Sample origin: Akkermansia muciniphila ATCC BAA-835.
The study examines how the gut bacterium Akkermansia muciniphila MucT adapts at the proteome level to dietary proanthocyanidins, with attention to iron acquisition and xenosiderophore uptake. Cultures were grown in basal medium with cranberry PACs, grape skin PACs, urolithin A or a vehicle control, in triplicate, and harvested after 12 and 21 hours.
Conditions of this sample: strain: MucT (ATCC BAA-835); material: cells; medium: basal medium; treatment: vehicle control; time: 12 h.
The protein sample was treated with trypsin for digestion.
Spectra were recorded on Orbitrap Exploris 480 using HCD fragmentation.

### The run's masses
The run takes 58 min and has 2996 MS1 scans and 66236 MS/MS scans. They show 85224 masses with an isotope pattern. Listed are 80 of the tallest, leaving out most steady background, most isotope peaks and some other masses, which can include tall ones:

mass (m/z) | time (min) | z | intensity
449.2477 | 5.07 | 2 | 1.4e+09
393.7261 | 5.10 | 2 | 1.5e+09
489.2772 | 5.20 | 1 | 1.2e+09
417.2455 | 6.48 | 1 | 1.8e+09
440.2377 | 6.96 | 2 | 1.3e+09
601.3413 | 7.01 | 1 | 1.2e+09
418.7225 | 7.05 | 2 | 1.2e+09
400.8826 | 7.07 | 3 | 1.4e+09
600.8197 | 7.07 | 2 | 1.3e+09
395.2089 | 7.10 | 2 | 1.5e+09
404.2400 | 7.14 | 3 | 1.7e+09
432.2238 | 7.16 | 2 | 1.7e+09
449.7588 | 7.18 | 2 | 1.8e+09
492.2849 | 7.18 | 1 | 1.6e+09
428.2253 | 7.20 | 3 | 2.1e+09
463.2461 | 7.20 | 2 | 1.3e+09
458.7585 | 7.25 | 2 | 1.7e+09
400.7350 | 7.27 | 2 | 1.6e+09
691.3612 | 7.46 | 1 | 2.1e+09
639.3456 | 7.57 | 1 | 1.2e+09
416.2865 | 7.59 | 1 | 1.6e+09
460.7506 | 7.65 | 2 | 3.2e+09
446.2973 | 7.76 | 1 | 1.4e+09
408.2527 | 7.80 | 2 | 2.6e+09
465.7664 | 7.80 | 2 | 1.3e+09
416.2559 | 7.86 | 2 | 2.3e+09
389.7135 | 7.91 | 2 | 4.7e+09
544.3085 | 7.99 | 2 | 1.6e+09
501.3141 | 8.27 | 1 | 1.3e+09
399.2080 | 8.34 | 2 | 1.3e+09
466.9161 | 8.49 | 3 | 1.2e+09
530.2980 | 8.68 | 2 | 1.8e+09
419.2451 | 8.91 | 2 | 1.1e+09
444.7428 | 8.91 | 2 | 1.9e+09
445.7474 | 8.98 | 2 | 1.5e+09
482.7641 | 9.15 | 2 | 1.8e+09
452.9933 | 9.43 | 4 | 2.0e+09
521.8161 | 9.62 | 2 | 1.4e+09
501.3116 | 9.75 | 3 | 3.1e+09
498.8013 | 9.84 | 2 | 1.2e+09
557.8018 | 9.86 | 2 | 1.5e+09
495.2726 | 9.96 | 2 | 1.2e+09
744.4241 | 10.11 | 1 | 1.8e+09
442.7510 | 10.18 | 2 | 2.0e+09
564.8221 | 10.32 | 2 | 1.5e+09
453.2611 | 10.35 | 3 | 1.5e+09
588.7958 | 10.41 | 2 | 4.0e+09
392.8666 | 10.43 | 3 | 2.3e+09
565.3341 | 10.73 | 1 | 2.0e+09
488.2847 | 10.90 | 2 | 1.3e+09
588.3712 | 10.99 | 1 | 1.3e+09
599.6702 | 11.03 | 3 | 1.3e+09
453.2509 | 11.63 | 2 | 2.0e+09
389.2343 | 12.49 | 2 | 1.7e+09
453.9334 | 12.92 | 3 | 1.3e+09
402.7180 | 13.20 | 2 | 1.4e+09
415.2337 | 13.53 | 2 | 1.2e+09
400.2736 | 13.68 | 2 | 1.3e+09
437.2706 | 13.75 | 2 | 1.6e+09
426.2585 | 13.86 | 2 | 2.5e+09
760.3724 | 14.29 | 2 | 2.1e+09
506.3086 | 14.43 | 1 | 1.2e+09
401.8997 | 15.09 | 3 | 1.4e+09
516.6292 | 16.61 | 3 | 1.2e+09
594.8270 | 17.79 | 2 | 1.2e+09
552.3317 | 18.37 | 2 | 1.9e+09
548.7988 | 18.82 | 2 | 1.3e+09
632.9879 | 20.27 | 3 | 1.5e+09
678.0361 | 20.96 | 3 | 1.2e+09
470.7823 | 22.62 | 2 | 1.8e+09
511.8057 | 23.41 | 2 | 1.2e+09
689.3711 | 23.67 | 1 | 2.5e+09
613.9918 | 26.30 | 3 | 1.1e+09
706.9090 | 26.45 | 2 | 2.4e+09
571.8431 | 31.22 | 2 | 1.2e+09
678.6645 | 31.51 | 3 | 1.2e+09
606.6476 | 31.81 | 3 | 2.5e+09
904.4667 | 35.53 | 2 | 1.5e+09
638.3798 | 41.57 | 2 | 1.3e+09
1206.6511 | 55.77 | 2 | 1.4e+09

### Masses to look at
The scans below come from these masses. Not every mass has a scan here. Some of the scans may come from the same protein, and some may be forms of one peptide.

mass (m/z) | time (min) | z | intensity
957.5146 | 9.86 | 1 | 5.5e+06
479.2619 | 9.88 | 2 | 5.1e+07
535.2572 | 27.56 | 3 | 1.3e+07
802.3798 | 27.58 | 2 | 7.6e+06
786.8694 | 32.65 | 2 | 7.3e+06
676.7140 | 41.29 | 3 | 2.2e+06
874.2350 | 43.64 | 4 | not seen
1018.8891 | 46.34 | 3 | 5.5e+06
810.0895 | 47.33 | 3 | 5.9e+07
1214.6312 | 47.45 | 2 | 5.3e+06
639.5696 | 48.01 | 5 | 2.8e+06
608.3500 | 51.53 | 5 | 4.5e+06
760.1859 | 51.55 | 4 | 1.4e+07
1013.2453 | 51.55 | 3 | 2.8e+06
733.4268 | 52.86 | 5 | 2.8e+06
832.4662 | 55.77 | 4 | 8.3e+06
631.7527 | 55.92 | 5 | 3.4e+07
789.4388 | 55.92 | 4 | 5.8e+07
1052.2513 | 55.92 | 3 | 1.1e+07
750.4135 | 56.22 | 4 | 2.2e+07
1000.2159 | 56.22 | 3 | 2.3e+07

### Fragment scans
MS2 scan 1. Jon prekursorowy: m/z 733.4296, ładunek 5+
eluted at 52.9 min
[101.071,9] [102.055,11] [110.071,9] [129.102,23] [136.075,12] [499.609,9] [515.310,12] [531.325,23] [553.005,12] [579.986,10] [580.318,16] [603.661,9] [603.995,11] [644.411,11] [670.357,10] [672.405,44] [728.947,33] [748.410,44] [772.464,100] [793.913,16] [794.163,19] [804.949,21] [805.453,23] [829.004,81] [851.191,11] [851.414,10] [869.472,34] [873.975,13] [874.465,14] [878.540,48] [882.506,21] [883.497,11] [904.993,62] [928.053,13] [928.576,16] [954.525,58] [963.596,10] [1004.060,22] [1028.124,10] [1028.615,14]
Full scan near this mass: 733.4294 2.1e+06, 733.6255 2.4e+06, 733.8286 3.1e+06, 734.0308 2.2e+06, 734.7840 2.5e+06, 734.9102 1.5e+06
Assignments:
mz,ion
101.071,immonium Q
102.055,immonium E
515.310,y9 2+
531.325,y5
553.005,y15 3+
579.986,b15 3+
580.318,b15 3+ 13C
603.661,b16 3+
603.995,b16 3+ 13C
644.411,y6
670.357,b6
672.405,y12 2+
728.947,y13 2+
748.410,b13 2+
772.464,y14 2+
804.949,b14 2+
805.453,b14 2+ 13C
829.004,y15 2+
869.472,b15 2+
878.540,y16 2+
882.506,b8
904.993,b16 2+
954.525,b17 2+
963.596,y18 2+
1004.060,b18 2+
1028.124,y19 2+
Peptide: ITRPSDVLKLDQEIEAVVLSISVKEQKISLGVR, good, 90%
From: 30S ribosomal protein S1 (Amuc_0247, B2UME1)

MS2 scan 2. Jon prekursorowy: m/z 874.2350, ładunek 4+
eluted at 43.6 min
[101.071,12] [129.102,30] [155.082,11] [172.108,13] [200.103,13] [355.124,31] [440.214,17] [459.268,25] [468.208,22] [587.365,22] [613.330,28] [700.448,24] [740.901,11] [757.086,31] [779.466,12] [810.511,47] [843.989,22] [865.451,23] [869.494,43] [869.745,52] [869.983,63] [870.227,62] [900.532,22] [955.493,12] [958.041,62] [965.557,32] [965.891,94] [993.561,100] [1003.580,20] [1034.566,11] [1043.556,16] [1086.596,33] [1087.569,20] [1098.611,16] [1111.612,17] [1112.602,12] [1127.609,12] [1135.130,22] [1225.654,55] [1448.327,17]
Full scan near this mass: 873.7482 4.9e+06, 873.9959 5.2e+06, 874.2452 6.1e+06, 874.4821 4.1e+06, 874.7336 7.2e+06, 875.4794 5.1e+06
Assignments:
mz,ion
101.071,immonium Q
459.268,y4
587.365,y5
613.330,b11 2+
700.448,y6
757.086,y20 3+
779.466,y14 2+
843.989,y15 2+
865.451,b23 3+
869.983,precursor-NH3 4+
870.227,precursor-NH3 4+ 13C
900.532,y16 2+
958.041,y17 2+
993.561,y18 2+
1086.596,y19 2+
1111.612,b10
1127.609,y30 3+
1135.130,y20 2+
1225.654,b11
Peptide: ISLGVRQLEDNPWADIESRFPIGTVIKGQVR, good, 90%
From: 30S ribosomal protein S1 (Amuc_0247, B2UME1)

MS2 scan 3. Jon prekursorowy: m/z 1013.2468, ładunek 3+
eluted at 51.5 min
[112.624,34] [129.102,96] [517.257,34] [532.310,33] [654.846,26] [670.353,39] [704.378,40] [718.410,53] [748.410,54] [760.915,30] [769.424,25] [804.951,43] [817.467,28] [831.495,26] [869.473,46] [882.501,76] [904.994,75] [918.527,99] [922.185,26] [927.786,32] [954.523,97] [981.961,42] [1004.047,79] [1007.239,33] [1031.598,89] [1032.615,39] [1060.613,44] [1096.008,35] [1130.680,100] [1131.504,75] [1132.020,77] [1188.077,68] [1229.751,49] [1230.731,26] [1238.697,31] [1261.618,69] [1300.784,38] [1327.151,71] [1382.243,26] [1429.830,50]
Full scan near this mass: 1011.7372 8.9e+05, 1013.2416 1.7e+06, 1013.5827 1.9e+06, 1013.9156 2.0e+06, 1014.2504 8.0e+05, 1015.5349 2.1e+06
Relative to scan 1, the neutral mass is about 625.39 Da lighter. Shared peaks include that scan's b6, b8, b13 2+, b14 2+, b15 2+, b16 2+ and b17 2+.
Assignments:
mz,ion
129.102,y1-H2O
532.310,y4
670.353,b6
718.410,y6
748.410,b13 2+
769.424,b7
804.951,b14 2+
831.495,y7
869.473,b15 2+
882.501,b8
904.994,b16 2+
918.527,y8
954.523,b17 2+
1007.239,precursor-H2O 3+
1060.613,b19 2+
1130.680,y10
1229.751,y11
1300.784,y12
1429.830,y13
Peptide: ITRPSDVLKLDQEIEAVVLSISVKEQK, firm, 99%
From: 30S ribosomal protein S1 (Amuc_0247, B2UME1)

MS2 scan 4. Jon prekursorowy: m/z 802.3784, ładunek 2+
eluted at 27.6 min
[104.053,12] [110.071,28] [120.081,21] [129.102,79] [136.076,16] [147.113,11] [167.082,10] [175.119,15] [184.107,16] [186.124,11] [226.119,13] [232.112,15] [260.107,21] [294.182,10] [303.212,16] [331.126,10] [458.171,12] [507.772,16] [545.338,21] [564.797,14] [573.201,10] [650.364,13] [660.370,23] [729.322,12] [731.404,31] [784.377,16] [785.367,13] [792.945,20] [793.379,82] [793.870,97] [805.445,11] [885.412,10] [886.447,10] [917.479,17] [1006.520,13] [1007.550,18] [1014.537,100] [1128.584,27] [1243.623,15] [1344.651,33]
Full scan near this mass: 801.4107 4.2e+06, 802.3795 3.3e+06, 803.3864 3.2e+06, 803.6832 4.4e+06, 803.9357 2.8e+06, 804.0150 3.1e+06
Assignments:
mz,ion
104.053,immonium M
129.102,y1-H2O
147.113,y1
232.112,a2
260.107,b2
303.212,y2
331.126,int. TDN
458.171,b4-H2O
507.772,y8 2+
545.338,y4
564.797,y9 2+
573.201,b5-NH3
660.370,y5
729.322,b12 2+
731.404,y6
793.379,precursor-H2O 2+
793.870,precursor-NH3 2+
917.479,y7
1014.537,y8
1128.584,y9
1243.623,y10
1344.651,y11
Peptide: QMTDNPWADIERK, firm, 99%
From: 30S ribosomal protein S1 (Amuc_0247, B2UME1)

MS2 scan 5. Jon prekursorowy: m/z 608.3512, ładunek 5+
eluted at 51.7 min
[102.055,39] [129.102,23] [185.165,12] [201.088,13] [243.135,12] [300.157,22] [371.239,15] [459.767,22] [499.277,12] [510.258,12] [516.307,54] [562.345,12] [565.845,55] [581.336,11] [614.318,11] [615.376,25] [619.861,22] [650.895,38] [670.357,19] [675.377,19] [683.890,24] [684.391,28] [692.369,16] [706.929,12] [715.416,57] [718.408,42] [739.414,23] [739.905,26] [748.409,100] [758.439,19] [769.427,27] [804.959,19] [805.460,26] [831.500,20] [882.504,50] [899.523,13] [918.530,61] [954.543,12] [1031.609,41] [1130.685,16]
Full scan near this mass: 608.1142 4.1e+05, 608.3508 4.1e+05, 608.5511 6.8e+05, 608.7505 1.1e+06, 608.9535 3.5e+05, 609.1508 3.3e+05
Same neutral mass as scan 3, at another charge and at about the same time. Shared peaks include that scan's b8, b13 2+, b14 2+, b17 2+, y6, y7, y8 and y10.
Assignments:
mz,ion
102.055,immonium E
129.102,y1-H2O
201.088,int. EA
243.135,int. EI
300.157,int. EAV
371.239,b3
459.767,y8 2+
499.277,b13 3+
516.307,y9 2+
562.345,b10 2+
565.845,y10 2+
615.376,y11 2+
619.861,b11 2+
650.895,y12 2+
670.357,b6
675.377,b12-NH3 2+
683.890,b12 2+
684.391,b12 2+ 13C
715.416,y13 2+
718.408,y6
739.414,b13-H2O 2+
739.905,b13-NH3 2+
748.409,b13 2+
769.427,b7
804.959,b14 2+
805.460,b14 2+ 13C
831.500,y7
882.504,b8
918.530,y8
954.543,b17 2+
1031.609,y9
1130.685,y10
Peptide: ITRPSDVLKLDQEIEAVVLSISVKEQK, firm, 99%
From: 30S ribosomal protein S1 (Amuc_0247, B2UME1)

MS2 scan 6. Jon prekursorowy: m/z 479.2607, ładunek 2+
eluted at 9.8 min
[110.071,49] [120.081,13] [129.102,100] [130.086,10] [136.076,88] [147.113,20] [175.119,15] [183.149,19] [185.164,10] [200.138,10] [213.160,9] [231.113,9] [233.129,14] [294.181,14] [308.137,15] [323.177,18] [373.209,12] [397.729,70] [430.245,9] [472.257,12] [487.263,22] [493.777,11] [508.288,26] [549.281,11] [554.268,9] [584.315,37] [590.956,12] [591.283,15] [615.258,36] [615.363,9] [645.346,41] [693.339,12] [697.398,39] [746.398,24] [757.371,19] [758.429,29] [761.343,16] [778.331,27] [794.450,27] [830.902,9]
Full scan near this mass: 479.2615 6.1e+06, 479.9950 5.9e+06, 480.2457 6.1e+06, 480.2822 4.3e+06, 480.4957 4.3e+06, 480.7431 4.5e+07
Assignments:
mz,ion
110.071,immonium H
129.102,y1-H2O
130.086,y1-NH3
136.076,immonium Y
147.113,y1
233.129,a2
397.729,y7 2+
549.281,int. PINSH
584.315,y5
697.398,y6
794.450,y7
Peptide: YPINSHVK, firm, 99%
From: 30S ribosomal protein S1 (Amuc_0247, B2UME1)

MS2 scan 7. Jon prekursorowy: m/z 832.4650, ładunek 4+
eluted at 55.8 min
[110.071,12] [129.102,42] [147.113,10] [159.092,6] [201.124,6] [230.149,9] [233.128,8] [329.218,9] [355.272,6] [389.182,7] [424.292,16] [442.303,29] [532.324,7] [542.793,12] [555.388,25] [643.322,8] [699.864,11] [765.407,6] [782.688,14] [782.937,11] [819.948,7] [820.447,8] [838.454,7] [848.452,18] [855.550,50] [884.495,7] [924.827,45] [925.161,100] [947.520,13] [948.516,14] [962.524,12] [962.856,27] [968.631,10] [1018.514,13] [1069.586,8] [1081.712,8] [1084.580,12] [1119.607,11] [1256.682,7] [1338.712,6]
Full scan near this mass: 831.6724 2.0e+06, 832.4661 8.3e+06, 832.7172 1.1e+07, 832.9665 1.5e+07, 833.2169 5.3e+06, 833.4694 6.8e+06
Assignments:
mz,ion
110.071,immonium H
129.102,y1-H2O
147.113,y1
159.092,immonium W
201.124,b2
230.149,int. TK
329.218,b3
355.272,int. KLL
389.182,int. PYGA
424.292,b4-H2O
442.303,b4
542.793,y9 2+
555.388,b5
819.948,y15 2+
820.447,y15 2+ 13C
848.452,y7
924.827,y25 3+
925.161,y25 3+ 13C
947.520,y8
948.516,y17 2+
962.524,y26 3+
962.856,y26 3+ 13C
1069.586,y19 2+
1084.580,y9
1256.682,y23 2+
Peptide: VTKLLPYGAFVELEKGVEGLVHVSELSWVK, good, 90%
From: 30S ribosomal protein S1 (Amuc_0247, B2UME1)

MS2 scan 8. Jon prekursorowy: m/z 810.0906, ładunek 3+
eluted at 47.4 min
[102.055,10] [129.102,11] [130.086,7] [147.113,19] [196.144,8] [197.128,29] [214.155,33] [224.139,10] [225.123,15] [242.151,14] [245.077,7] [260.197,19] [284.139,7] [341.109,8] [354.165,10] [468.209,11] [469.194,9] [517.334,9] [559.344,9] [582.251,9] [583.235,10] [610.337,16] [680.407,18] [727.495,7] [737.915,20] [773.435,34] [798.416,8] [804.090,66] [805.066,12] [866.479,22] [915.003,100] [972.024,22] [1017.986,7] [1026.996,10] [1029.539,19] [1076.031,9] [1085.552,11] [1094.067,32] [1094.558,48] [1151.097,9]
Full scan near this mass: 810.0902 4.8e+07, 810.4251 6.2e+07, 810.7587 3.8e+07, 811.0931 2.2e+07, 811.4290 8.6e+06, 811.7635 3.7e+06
Assignments:
mz,ion
102.055,immonium E
129.102,y1-H2O
130.086,y1-NH3
147.113,y1
214.155,a2
224.139,b2-H2O
225.123,b2-NH3
242.151,b2
245.077,int. ED
260.197,y2
284.139,int. PW
354.165,b3-NH3
468.209,b4-H2O
469.194,b4-NH3
517.334,y5
559.344,y10 2+
582.251,b5-H2O
583.235,b5-NH3
680.407,y12 2+
737.915,y13 2+
773.435,y14 2+
804.090,precursor-H2O 3+
866.479,y15 2+
915.003,y16 2+
972.024,y17 2+
1026.996,b18-NH3 2+
1029.539,y18 2+
1076.031,b19-H2O 2+
1085.552,y19-NH3 2+
1094.067,y19 2+
Peptide: QLEDNPWADIESRFPIGTVIK, firm, 99%
From: 30S ribosomal protein S1 (Amuc_0247, B2UME1)

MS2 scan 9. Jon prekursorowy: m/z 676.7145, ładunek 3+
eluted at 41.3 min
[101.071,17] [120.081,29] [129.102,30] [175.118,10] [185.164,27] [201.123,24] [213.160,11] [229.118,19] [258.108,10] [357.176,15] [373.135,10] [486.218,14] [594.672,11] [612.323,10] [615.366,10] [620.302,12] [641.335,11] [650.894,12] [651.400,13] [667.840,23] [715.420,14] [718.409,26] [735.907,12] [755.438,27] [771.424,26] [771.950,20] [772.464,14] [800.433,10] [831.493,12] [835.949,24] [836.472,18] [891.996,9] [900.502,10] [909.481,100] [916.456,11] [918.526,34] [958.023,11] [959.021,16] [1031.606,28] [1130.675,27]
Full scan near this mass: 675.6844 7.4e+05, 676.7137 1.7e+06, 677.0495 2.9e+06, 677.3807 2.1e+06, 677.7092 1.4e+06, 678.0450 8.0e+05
Against scan 3, this peptide measures about 1009.60 Da lighter. Recurring here: scan 3's y6, y7, y8 and y10.
Assignments:
mz,ion
101.071,immonium Q
129.102,y1-H2O
201.123,a2
229.118,b2
357.176,b3
373.135,int. DQE
486.218,b4
650.894,y12 2+
651.400,y12 2+ 13C
715.420,y13 2+
718.409,y6
771.950,y14 2+
831.493,y7
836.472,y15 2+
891.996,y16-NH3 2+
900.502,y16 2+
918.526,y8
958.023,y17 2+
1031.606,y9
1130.675,y10
Peptide: LDQEIEAVVLSISVKEQK, firm, 99%
From: 30S ribosomal protein S1 (Amuc_0247, B2UME1)

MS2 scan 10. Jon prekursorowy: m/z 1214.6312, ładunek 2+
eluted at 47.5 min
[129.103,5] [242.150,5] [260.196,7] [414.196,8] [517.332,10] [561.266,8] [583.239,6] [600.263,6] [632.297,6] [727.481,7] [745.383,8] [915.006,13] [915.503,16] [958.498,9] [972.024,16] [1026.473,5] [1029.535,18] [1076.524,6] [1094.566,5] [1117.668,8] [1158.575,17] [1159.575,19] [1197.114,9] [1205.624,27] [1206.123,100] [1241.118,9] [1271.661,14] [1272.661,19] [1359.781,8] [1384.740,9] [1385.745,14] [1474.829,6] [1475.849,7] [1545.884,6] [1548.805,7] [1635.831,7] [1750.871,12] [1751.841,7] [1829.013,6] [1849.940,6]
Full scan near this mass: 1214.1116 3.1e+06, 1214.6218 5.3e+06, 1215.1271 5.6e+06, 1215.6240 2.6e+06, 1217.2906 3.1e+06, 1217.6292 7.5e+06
Same neutral mass as scan 8, at another charge and at about the same time. The peaks in common include that scan's b2, y2, y5, y16 2+, y17 2+ and y18 2+.
Assignments:
mz,ion
129.103,y1-H2O
242.150,b2
260.196,y2
517.332,y5
583.239,b5-NH3
600.263,b5
727.481,y7
915.006,y16 2+
915.503,y16 2+ 13C
972.024,y17 2+
1029.535,y18 2+
1076.524,b19-NH3 2+
1117.668,y10
1205.624,precursor-H2O 2+
1206.123,precursor-NH3 2+
1359.781,y12
1474.829,y13
1545.884,y14
1829.013,y16
Peptide: QLEDNPWADIESRFPIGTVIK, firm, 99%
From: 30S ribosomal protein S1 (Amuc_0247, B2UME1)
Likely interfering peptide: TGTTAFVDSYLLEANVLQEAER (2+, m/z 1214.11): y5 632.297, y6 745.383, y8 958.498, y10 1158.575, y11 1271.661, y12 1384.740

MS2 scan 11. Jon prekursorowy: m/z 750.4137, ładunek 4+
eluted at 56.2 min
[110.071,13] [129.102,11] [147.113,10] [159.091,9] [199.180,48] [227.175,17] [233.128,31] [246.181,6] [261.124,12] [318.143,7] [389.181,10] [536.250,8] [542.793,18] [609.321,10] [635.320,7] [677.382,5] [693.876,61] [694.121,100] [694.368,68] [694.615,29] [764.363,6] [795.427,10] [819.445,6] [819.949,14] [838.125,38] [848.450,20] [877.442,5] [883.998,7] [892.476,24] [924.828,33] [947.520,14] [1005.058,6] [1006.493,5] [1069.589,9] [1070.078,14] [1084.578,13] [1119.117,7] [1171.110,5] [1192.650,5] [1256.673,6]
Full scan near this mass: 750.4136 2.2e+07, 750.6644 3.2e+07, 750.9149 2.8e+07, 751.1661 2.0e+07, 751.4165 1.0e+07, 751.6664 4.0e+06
Against scan 7, this peptide measures about 328.21 Da lighter. The peaks in common include that scan's y7, y8, y9, y9 2+, y15 2+, y19 2+, y23 2+ and y25 3+. Moved by the same mass: scan 7's b5 to 227.175 (b2 here).
Assignments:
mz,ion
110.071,immonium H
129.102,y1-H2O
147.113,y1
159.091,immonium W
199.180,a2
227.175,b2
233.128,int. PY-CO
246.181,y2
261.124,int. PY
318.143,int. PYG
389.181,int. PYGA
536.250,int. PYGAF
542.793,y9 2+
635.320,int. PYGAFV
677.382,y12 2+
693.876,y25 4+
694.121,y25 4+ 13C
694.368,y25 4+ 13C2
694.615,y25 4+ 13C3
795.427,y21 3+
819.949,y15 2+
838.125,y23 3+
848.450,y7
883.998,y16 2+
892.476,y24 3+
924.828,y25 3+
947.520,y8
1005.058,y18 2+
1069.589,y19 2+
1084.578,y9
1119.117,y20 2+
1192.650,y21 2+
1256.673,y23 2+
Peptide: LLPYGAFVELEKGVEGLVHVSELSWVK, firm, 99%
From: 30S ribosomal protein S1 (Amuc_0247, B2UME1)

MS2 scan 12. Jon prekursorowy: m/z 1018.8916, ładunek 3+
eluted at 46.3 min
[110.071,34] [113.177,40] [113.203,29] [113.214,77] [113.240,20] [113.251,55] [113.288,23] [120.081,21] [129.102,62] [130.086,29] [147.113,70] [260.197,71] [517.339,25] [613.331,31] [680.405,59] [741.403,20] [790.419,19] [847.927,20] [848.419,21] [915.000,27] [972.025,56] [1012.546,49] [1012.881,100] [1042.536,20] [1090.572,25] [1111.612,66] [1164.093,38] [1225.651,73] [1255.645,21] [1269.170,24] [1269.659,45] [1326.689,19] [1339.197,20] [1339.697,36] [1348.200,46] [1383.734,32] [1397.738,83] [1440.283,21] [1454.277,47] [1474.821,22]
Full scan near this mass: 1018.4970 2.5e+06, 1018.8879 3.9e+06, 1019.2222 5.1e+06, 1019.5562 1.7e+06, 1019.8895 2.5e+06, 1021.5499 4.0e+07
Assignments:
mz,ion
120.081,immonium F
129.102,y1-H2O
130.086,y1-NH3
147.113,y1
260.197,y2
517.339,y5
613.331,b11 2+
680.405,y12 2+
790.419,b14 2+
847.927,b15 2+
915.000,y16 2+
972.025,y17 2+
1012.546,precursor-H2O 3+
1012.881,precursor-NH3 3+
1090.572,b19 2+
1111.612,b10
1164.093,b20 2+
1225.651,b11
1269.170,b22 2+
1339.197,b24-H2O 2+
1339.697,b24-NH3 2+
1348.200,b24 2+
1397.738,b25 2+
1454.277,b26 2+
1474.821,y13
Peptide: ISLGVRQLEDNPWADIESRFPIGTVIK as its M+1 isotope, good, 90%
From: 30S ribosomal protein S1 (Amuc_0247, B2UME1)

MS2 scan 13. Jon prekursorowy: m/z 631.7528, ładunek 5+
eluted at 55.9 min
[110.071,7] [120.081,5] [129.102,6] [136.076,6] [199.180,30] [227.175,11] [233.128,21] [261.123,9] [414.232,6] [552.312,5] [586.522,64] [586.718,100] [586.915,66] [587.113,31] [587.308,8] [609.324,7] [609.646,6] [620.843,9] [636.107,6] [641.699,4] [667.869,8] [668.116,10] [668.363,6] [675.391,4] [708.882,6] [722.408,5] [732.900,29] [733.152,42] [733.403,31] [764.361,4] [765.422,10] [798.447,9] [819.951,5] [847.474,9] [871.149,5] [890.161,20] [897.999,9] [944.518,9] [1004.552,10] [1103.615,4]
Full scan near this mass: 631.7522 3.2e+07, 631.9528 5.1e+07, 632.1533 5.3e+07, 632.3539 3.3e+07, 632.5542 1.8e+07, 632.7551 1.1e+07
Against scan 11, the neutral mass is about 156.10 Da heavier. Shared peaks include scan 11's b2. Shifted by that mass, divided by the ion's charge: scan 11's y7 to 1004.552 (y8 here), y9 2+ to 620.843 (y10 2+ here), y15 2+ to 897.999 (y16 2+ here), y21 3+ to 847.474 (y22 3+ here), y23 3+ to 890.161 (y24 3+ here).
Assignments:
mz,ion
110.071,immonium H
120.081,immonium F
136.076,immonium Y
199.180,a2
227.175,b2
414.232,y10 3+
552.312,y9 2+
586.522,y26 5+
586.718,y26 5+ 13C
586.915,y26 5+ 13C2
587.113,y26 5+ 13C3
620.843,y10 2+
641.699,y17 3+
675.391,y5
722.408,y19 3+
765.422,y20 3+
798.447,y21 3+
819.951,y14 2+
847.474,y22 3+
871.149,y23 3+
890.161,y24 3+
897.999,y16 2+
944.518,y25 3+
1004.552,y8
1103.615,b10
Peptide: LLPYGAFVELEKGVEGLVHVSELSWVKR, firm, 99%
From: 30S ribosomal protein S1 (Amuc_0247, B2UME1)

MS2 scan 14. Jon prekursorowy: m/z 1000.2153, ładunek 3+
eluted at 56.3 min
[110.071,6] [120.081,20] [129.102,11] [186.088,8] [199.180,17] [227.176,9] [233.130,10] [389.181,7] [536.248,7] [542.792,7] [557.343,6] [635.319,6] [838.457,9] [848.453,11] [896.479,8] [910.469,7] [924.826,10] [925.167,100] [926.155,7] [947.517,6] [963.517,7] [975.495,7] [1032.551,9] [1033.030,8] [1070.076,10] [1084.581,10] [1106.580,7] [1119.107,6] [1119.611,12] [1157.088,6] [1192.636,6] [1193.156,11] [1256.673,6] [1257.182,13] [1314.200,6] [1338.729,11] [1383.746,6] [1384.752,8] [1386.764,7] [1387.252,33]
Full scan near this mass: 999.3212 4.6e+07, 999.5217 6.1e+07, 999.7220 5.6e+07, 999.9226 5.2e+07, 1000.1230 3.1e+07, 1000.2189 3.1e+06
Same neutral mass as scan 11, in a different charge state and at about the same time. Recurring here: that scan's y7, y8, y9, y9 2+, y20 2+, y21 2+, y23 2+ and y25 3+.
Assignments:
mz,ion
110.071,immonium H
120.081,immonium F
129.102,y1-H2O
199.180,a2
227.176,b2
389.181,int. PYGA
536.248,int. PYGAF
542.792,y9 2+
635.319,int. PYGAFV
848.453,y7
924.826,y25 3+
947.517,y8
1084.581,y9
1119.107,y20 2+
1119.611,b21 2+
1192.636,y21 2+
1256.673,y23 2+
1257.182,y23 2+ 13C
Peptide: LLPYGAFVELEKGVEGLVHVSELSWVK, good, 90%
From: 30S ribosomal protein S1 (Amuc_0247, B2UME1)

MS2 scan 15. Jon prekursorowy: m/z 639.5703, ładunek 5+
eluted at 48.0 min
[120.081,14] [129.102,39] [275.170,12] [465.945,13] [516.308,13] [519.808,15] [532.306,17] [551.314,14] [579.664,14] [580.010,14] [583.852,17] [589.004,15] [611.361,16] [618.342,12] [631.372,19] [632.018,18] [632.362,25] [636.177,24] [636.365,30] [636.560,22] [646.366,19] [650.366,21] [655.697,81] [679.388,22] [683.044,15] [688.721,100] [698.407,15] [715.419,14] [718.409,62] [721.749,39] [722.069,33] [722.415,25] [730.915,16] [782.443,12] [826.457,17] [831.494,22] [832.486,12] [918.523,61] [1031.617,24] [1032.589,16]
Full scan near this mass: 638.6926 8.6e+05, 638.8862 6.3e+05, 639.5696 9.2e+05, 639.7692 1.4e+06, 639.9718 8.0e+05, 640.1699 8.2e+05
Against scan 5, the neutral mass is about 156.10 Da heavier. Shared peaks include that scan's y6, y7, y8, y9, y9 2+ and y13 2+. Shifted by that mass, divided by the ion's charge: that scan's b6 to 826.457 (b7 here), b13 3+ to 551.314 (b14 3+ here), b17 2+ to 1032.589 (b18 2+ here).
Assignments:
mz,ion
129.102,y1-H2O
275.170,y2
516.308,y9 2+
519.808,b9 2+
532.306,y4
551.314,b14 3+
583.852,b10 2+
589.004,b15 3+
631.372,y5
632.018,b16 3+
655.697,b17 3+
688.721,b18 3+
715.419,y13 2+
718.409,y6
721.749,b19 3+
826.457,b7
831.494,y7
918.523,y8
1031.617,y9
1032.589,b18 2+
Peptide: RITRPSDVLKLDQEIEAVVLSISVKEQK, firm, 99%
From: 30S ribosomal protein S1 (Amuc_0247, B2UME1)

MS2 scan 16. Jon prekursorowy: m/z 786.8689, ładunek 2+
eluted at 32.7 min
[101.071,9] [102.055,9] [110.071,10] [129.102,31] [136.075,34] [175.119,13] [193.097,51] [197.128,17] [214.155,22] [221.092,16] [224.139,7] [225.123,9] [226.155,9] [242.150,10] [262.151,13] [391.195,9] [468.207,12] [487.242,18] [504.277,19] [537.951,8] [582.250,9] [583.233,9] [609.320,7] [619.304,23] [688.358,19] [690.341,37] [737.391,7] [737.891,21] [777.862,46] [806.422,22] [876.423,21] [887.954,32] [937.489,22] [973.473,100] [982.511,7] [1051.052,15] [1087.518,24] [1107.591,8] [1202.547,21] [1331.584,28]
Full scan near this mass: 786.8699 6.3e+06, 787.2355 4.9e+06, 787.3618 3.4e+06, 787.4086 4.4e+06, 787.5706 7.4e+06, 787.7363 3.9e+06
Relative to scan 10, the neutral mass is about 855.52 Da lighter. The peaks in common include that scan's b2. Moved by the same mass, divided by the ion's charge: that scan's y10 to 262.151 (y2 here), y13 to 619.304 (y5 here), y16 to 973.473 (y8 here), y16 2+ to 487.242 (y8 2+ here).
Assignments:
mz,ion
101.071,a1
102.055,immonium E
175.119,y1
214.155,a2
224.139,b2-H2O
225.123,b2-NH3
242.150,b2
262.151,y2
391.195,y3
468.207,b4-H2O
487.242,y8 2+
504.277,y4
582.250,b5-H2O
583.233,b5-NH3
619.304,y5
690.341,y6
777.862,precursor-H2O 2+
876.423,y7
973.473,y8
1087.518,y9
1202.547,y10
1331.584,y11
Peptide: QLEDNPWADIESR, firm, 99%
From: 30S ribosomal protein S1 (Amuc_0247, B2UME1)

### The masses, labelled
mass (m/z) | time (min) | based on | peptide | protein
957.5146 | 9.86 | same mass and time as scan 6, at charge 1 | YPINSHVK | 30S ribosomal protein S1 (B2UME1)
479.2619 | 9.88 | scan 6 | YPINSHVK | 30S ribosomal protein S1 (B2UME1)
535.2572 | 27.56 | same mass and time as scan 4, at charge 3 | QMTDNPWADIERK | 30S ribosomal protein S1 (B2UME1)
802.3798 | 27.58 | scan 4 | QMTDNPWADIERK | 30S ribosomal protein S1 (B2UME1)
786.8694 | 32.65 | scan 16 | QLEDNPWADIESR | 30S ribosomal protein S1 (B2UME1)
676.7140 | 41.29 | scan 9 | LDQEIEAVVLSISVKEQK | 30S ribosomal protein S1 (B2UME1)
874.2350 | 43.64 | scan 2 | ISLGVRQLEDNPWADIESRFPIGTVIKGQVR | 30S ribosomal protein S1 (B2UME1)
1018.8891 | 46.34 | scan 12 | ISLGVRQLEDNPWADIESRFPIGTVIK as its M+1 isotope | 30S ribosomal protein S1 (B2UME1)
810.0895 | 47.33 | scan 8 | QLEDNPWADIESRFPIGTVIK | 30S ribosomal protein S1 (B2UME1)
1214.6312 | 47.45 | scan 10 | QLEDNPWADIESRFPIGTVIK | 30S ribosomal protein S1 (B2UME1)
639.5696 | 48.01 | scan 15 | RITRPSDVLKLDQEIEAVVLSISVKEQK | 30S ribosomal protein S1 (B2UME1)
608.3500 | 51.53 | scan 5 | ITRPSDVLKLDQEIEAVVLSISVKEQK | 30S ribosomal protein S1 (B2UME1)
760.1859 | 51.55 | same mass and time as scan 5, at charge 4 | ITRPSDVLKLDQEIEAVVLSISVKEQK | 30S ribosomal protein S1 (B2UME1)
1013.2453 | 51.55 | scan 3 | ITRPSDVLKLDQEIEAVVLSISVKEQK | 30S ribosomal protein S1 (B2UME1)
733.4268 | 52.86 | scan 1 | ITRPSDVLKLDQEIEAVVLSISVKEQKISLGVR | 30S ribosomal protein S1 (B2UME1)
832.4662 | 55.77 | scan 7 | VTKLLPYGAFVELEKGVEGLVHVSELSWVK | 30S ribosomal protein S1 (B2UME1)
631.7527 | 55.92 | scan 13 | LLPYGAFVELEKGVEGLVHVSELSWVKR | 30S ribosomal protein S1 (B2UME1)
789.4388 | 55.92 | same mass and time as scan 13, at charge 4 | LLPYGAFVELEKGVEGLVHVSELSWVKR | 30S ribosomal protein S1 (B2UME1)
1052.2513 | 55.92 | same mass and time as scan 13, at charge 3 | LLPYGAFVELEKGVEGLVHVSELSWVKR | 30S ribosomal protein S1 (B2UME1)
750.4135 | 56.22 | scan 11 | LLPYGAFVELEKGVEGLVHVSELSWVK | 30S ribosomal protein S1 (B2UME1)
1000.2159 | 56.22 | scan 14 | LLPYGAFVELEKGVEGLVHVSELSWVK | 30S ribosomal protein S1 (B2UME1)

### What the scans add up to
- Scans 1, 2, 3, 4, 5, 6, 7, 8, 9, 10, 11, 12, 13, 14, 15 and 16: 13 peptides of 30S ribosomal protein S1 (Amuc_0247, B2UME1). These scans cover residues 255-275 and 278-366 of its 562 residues.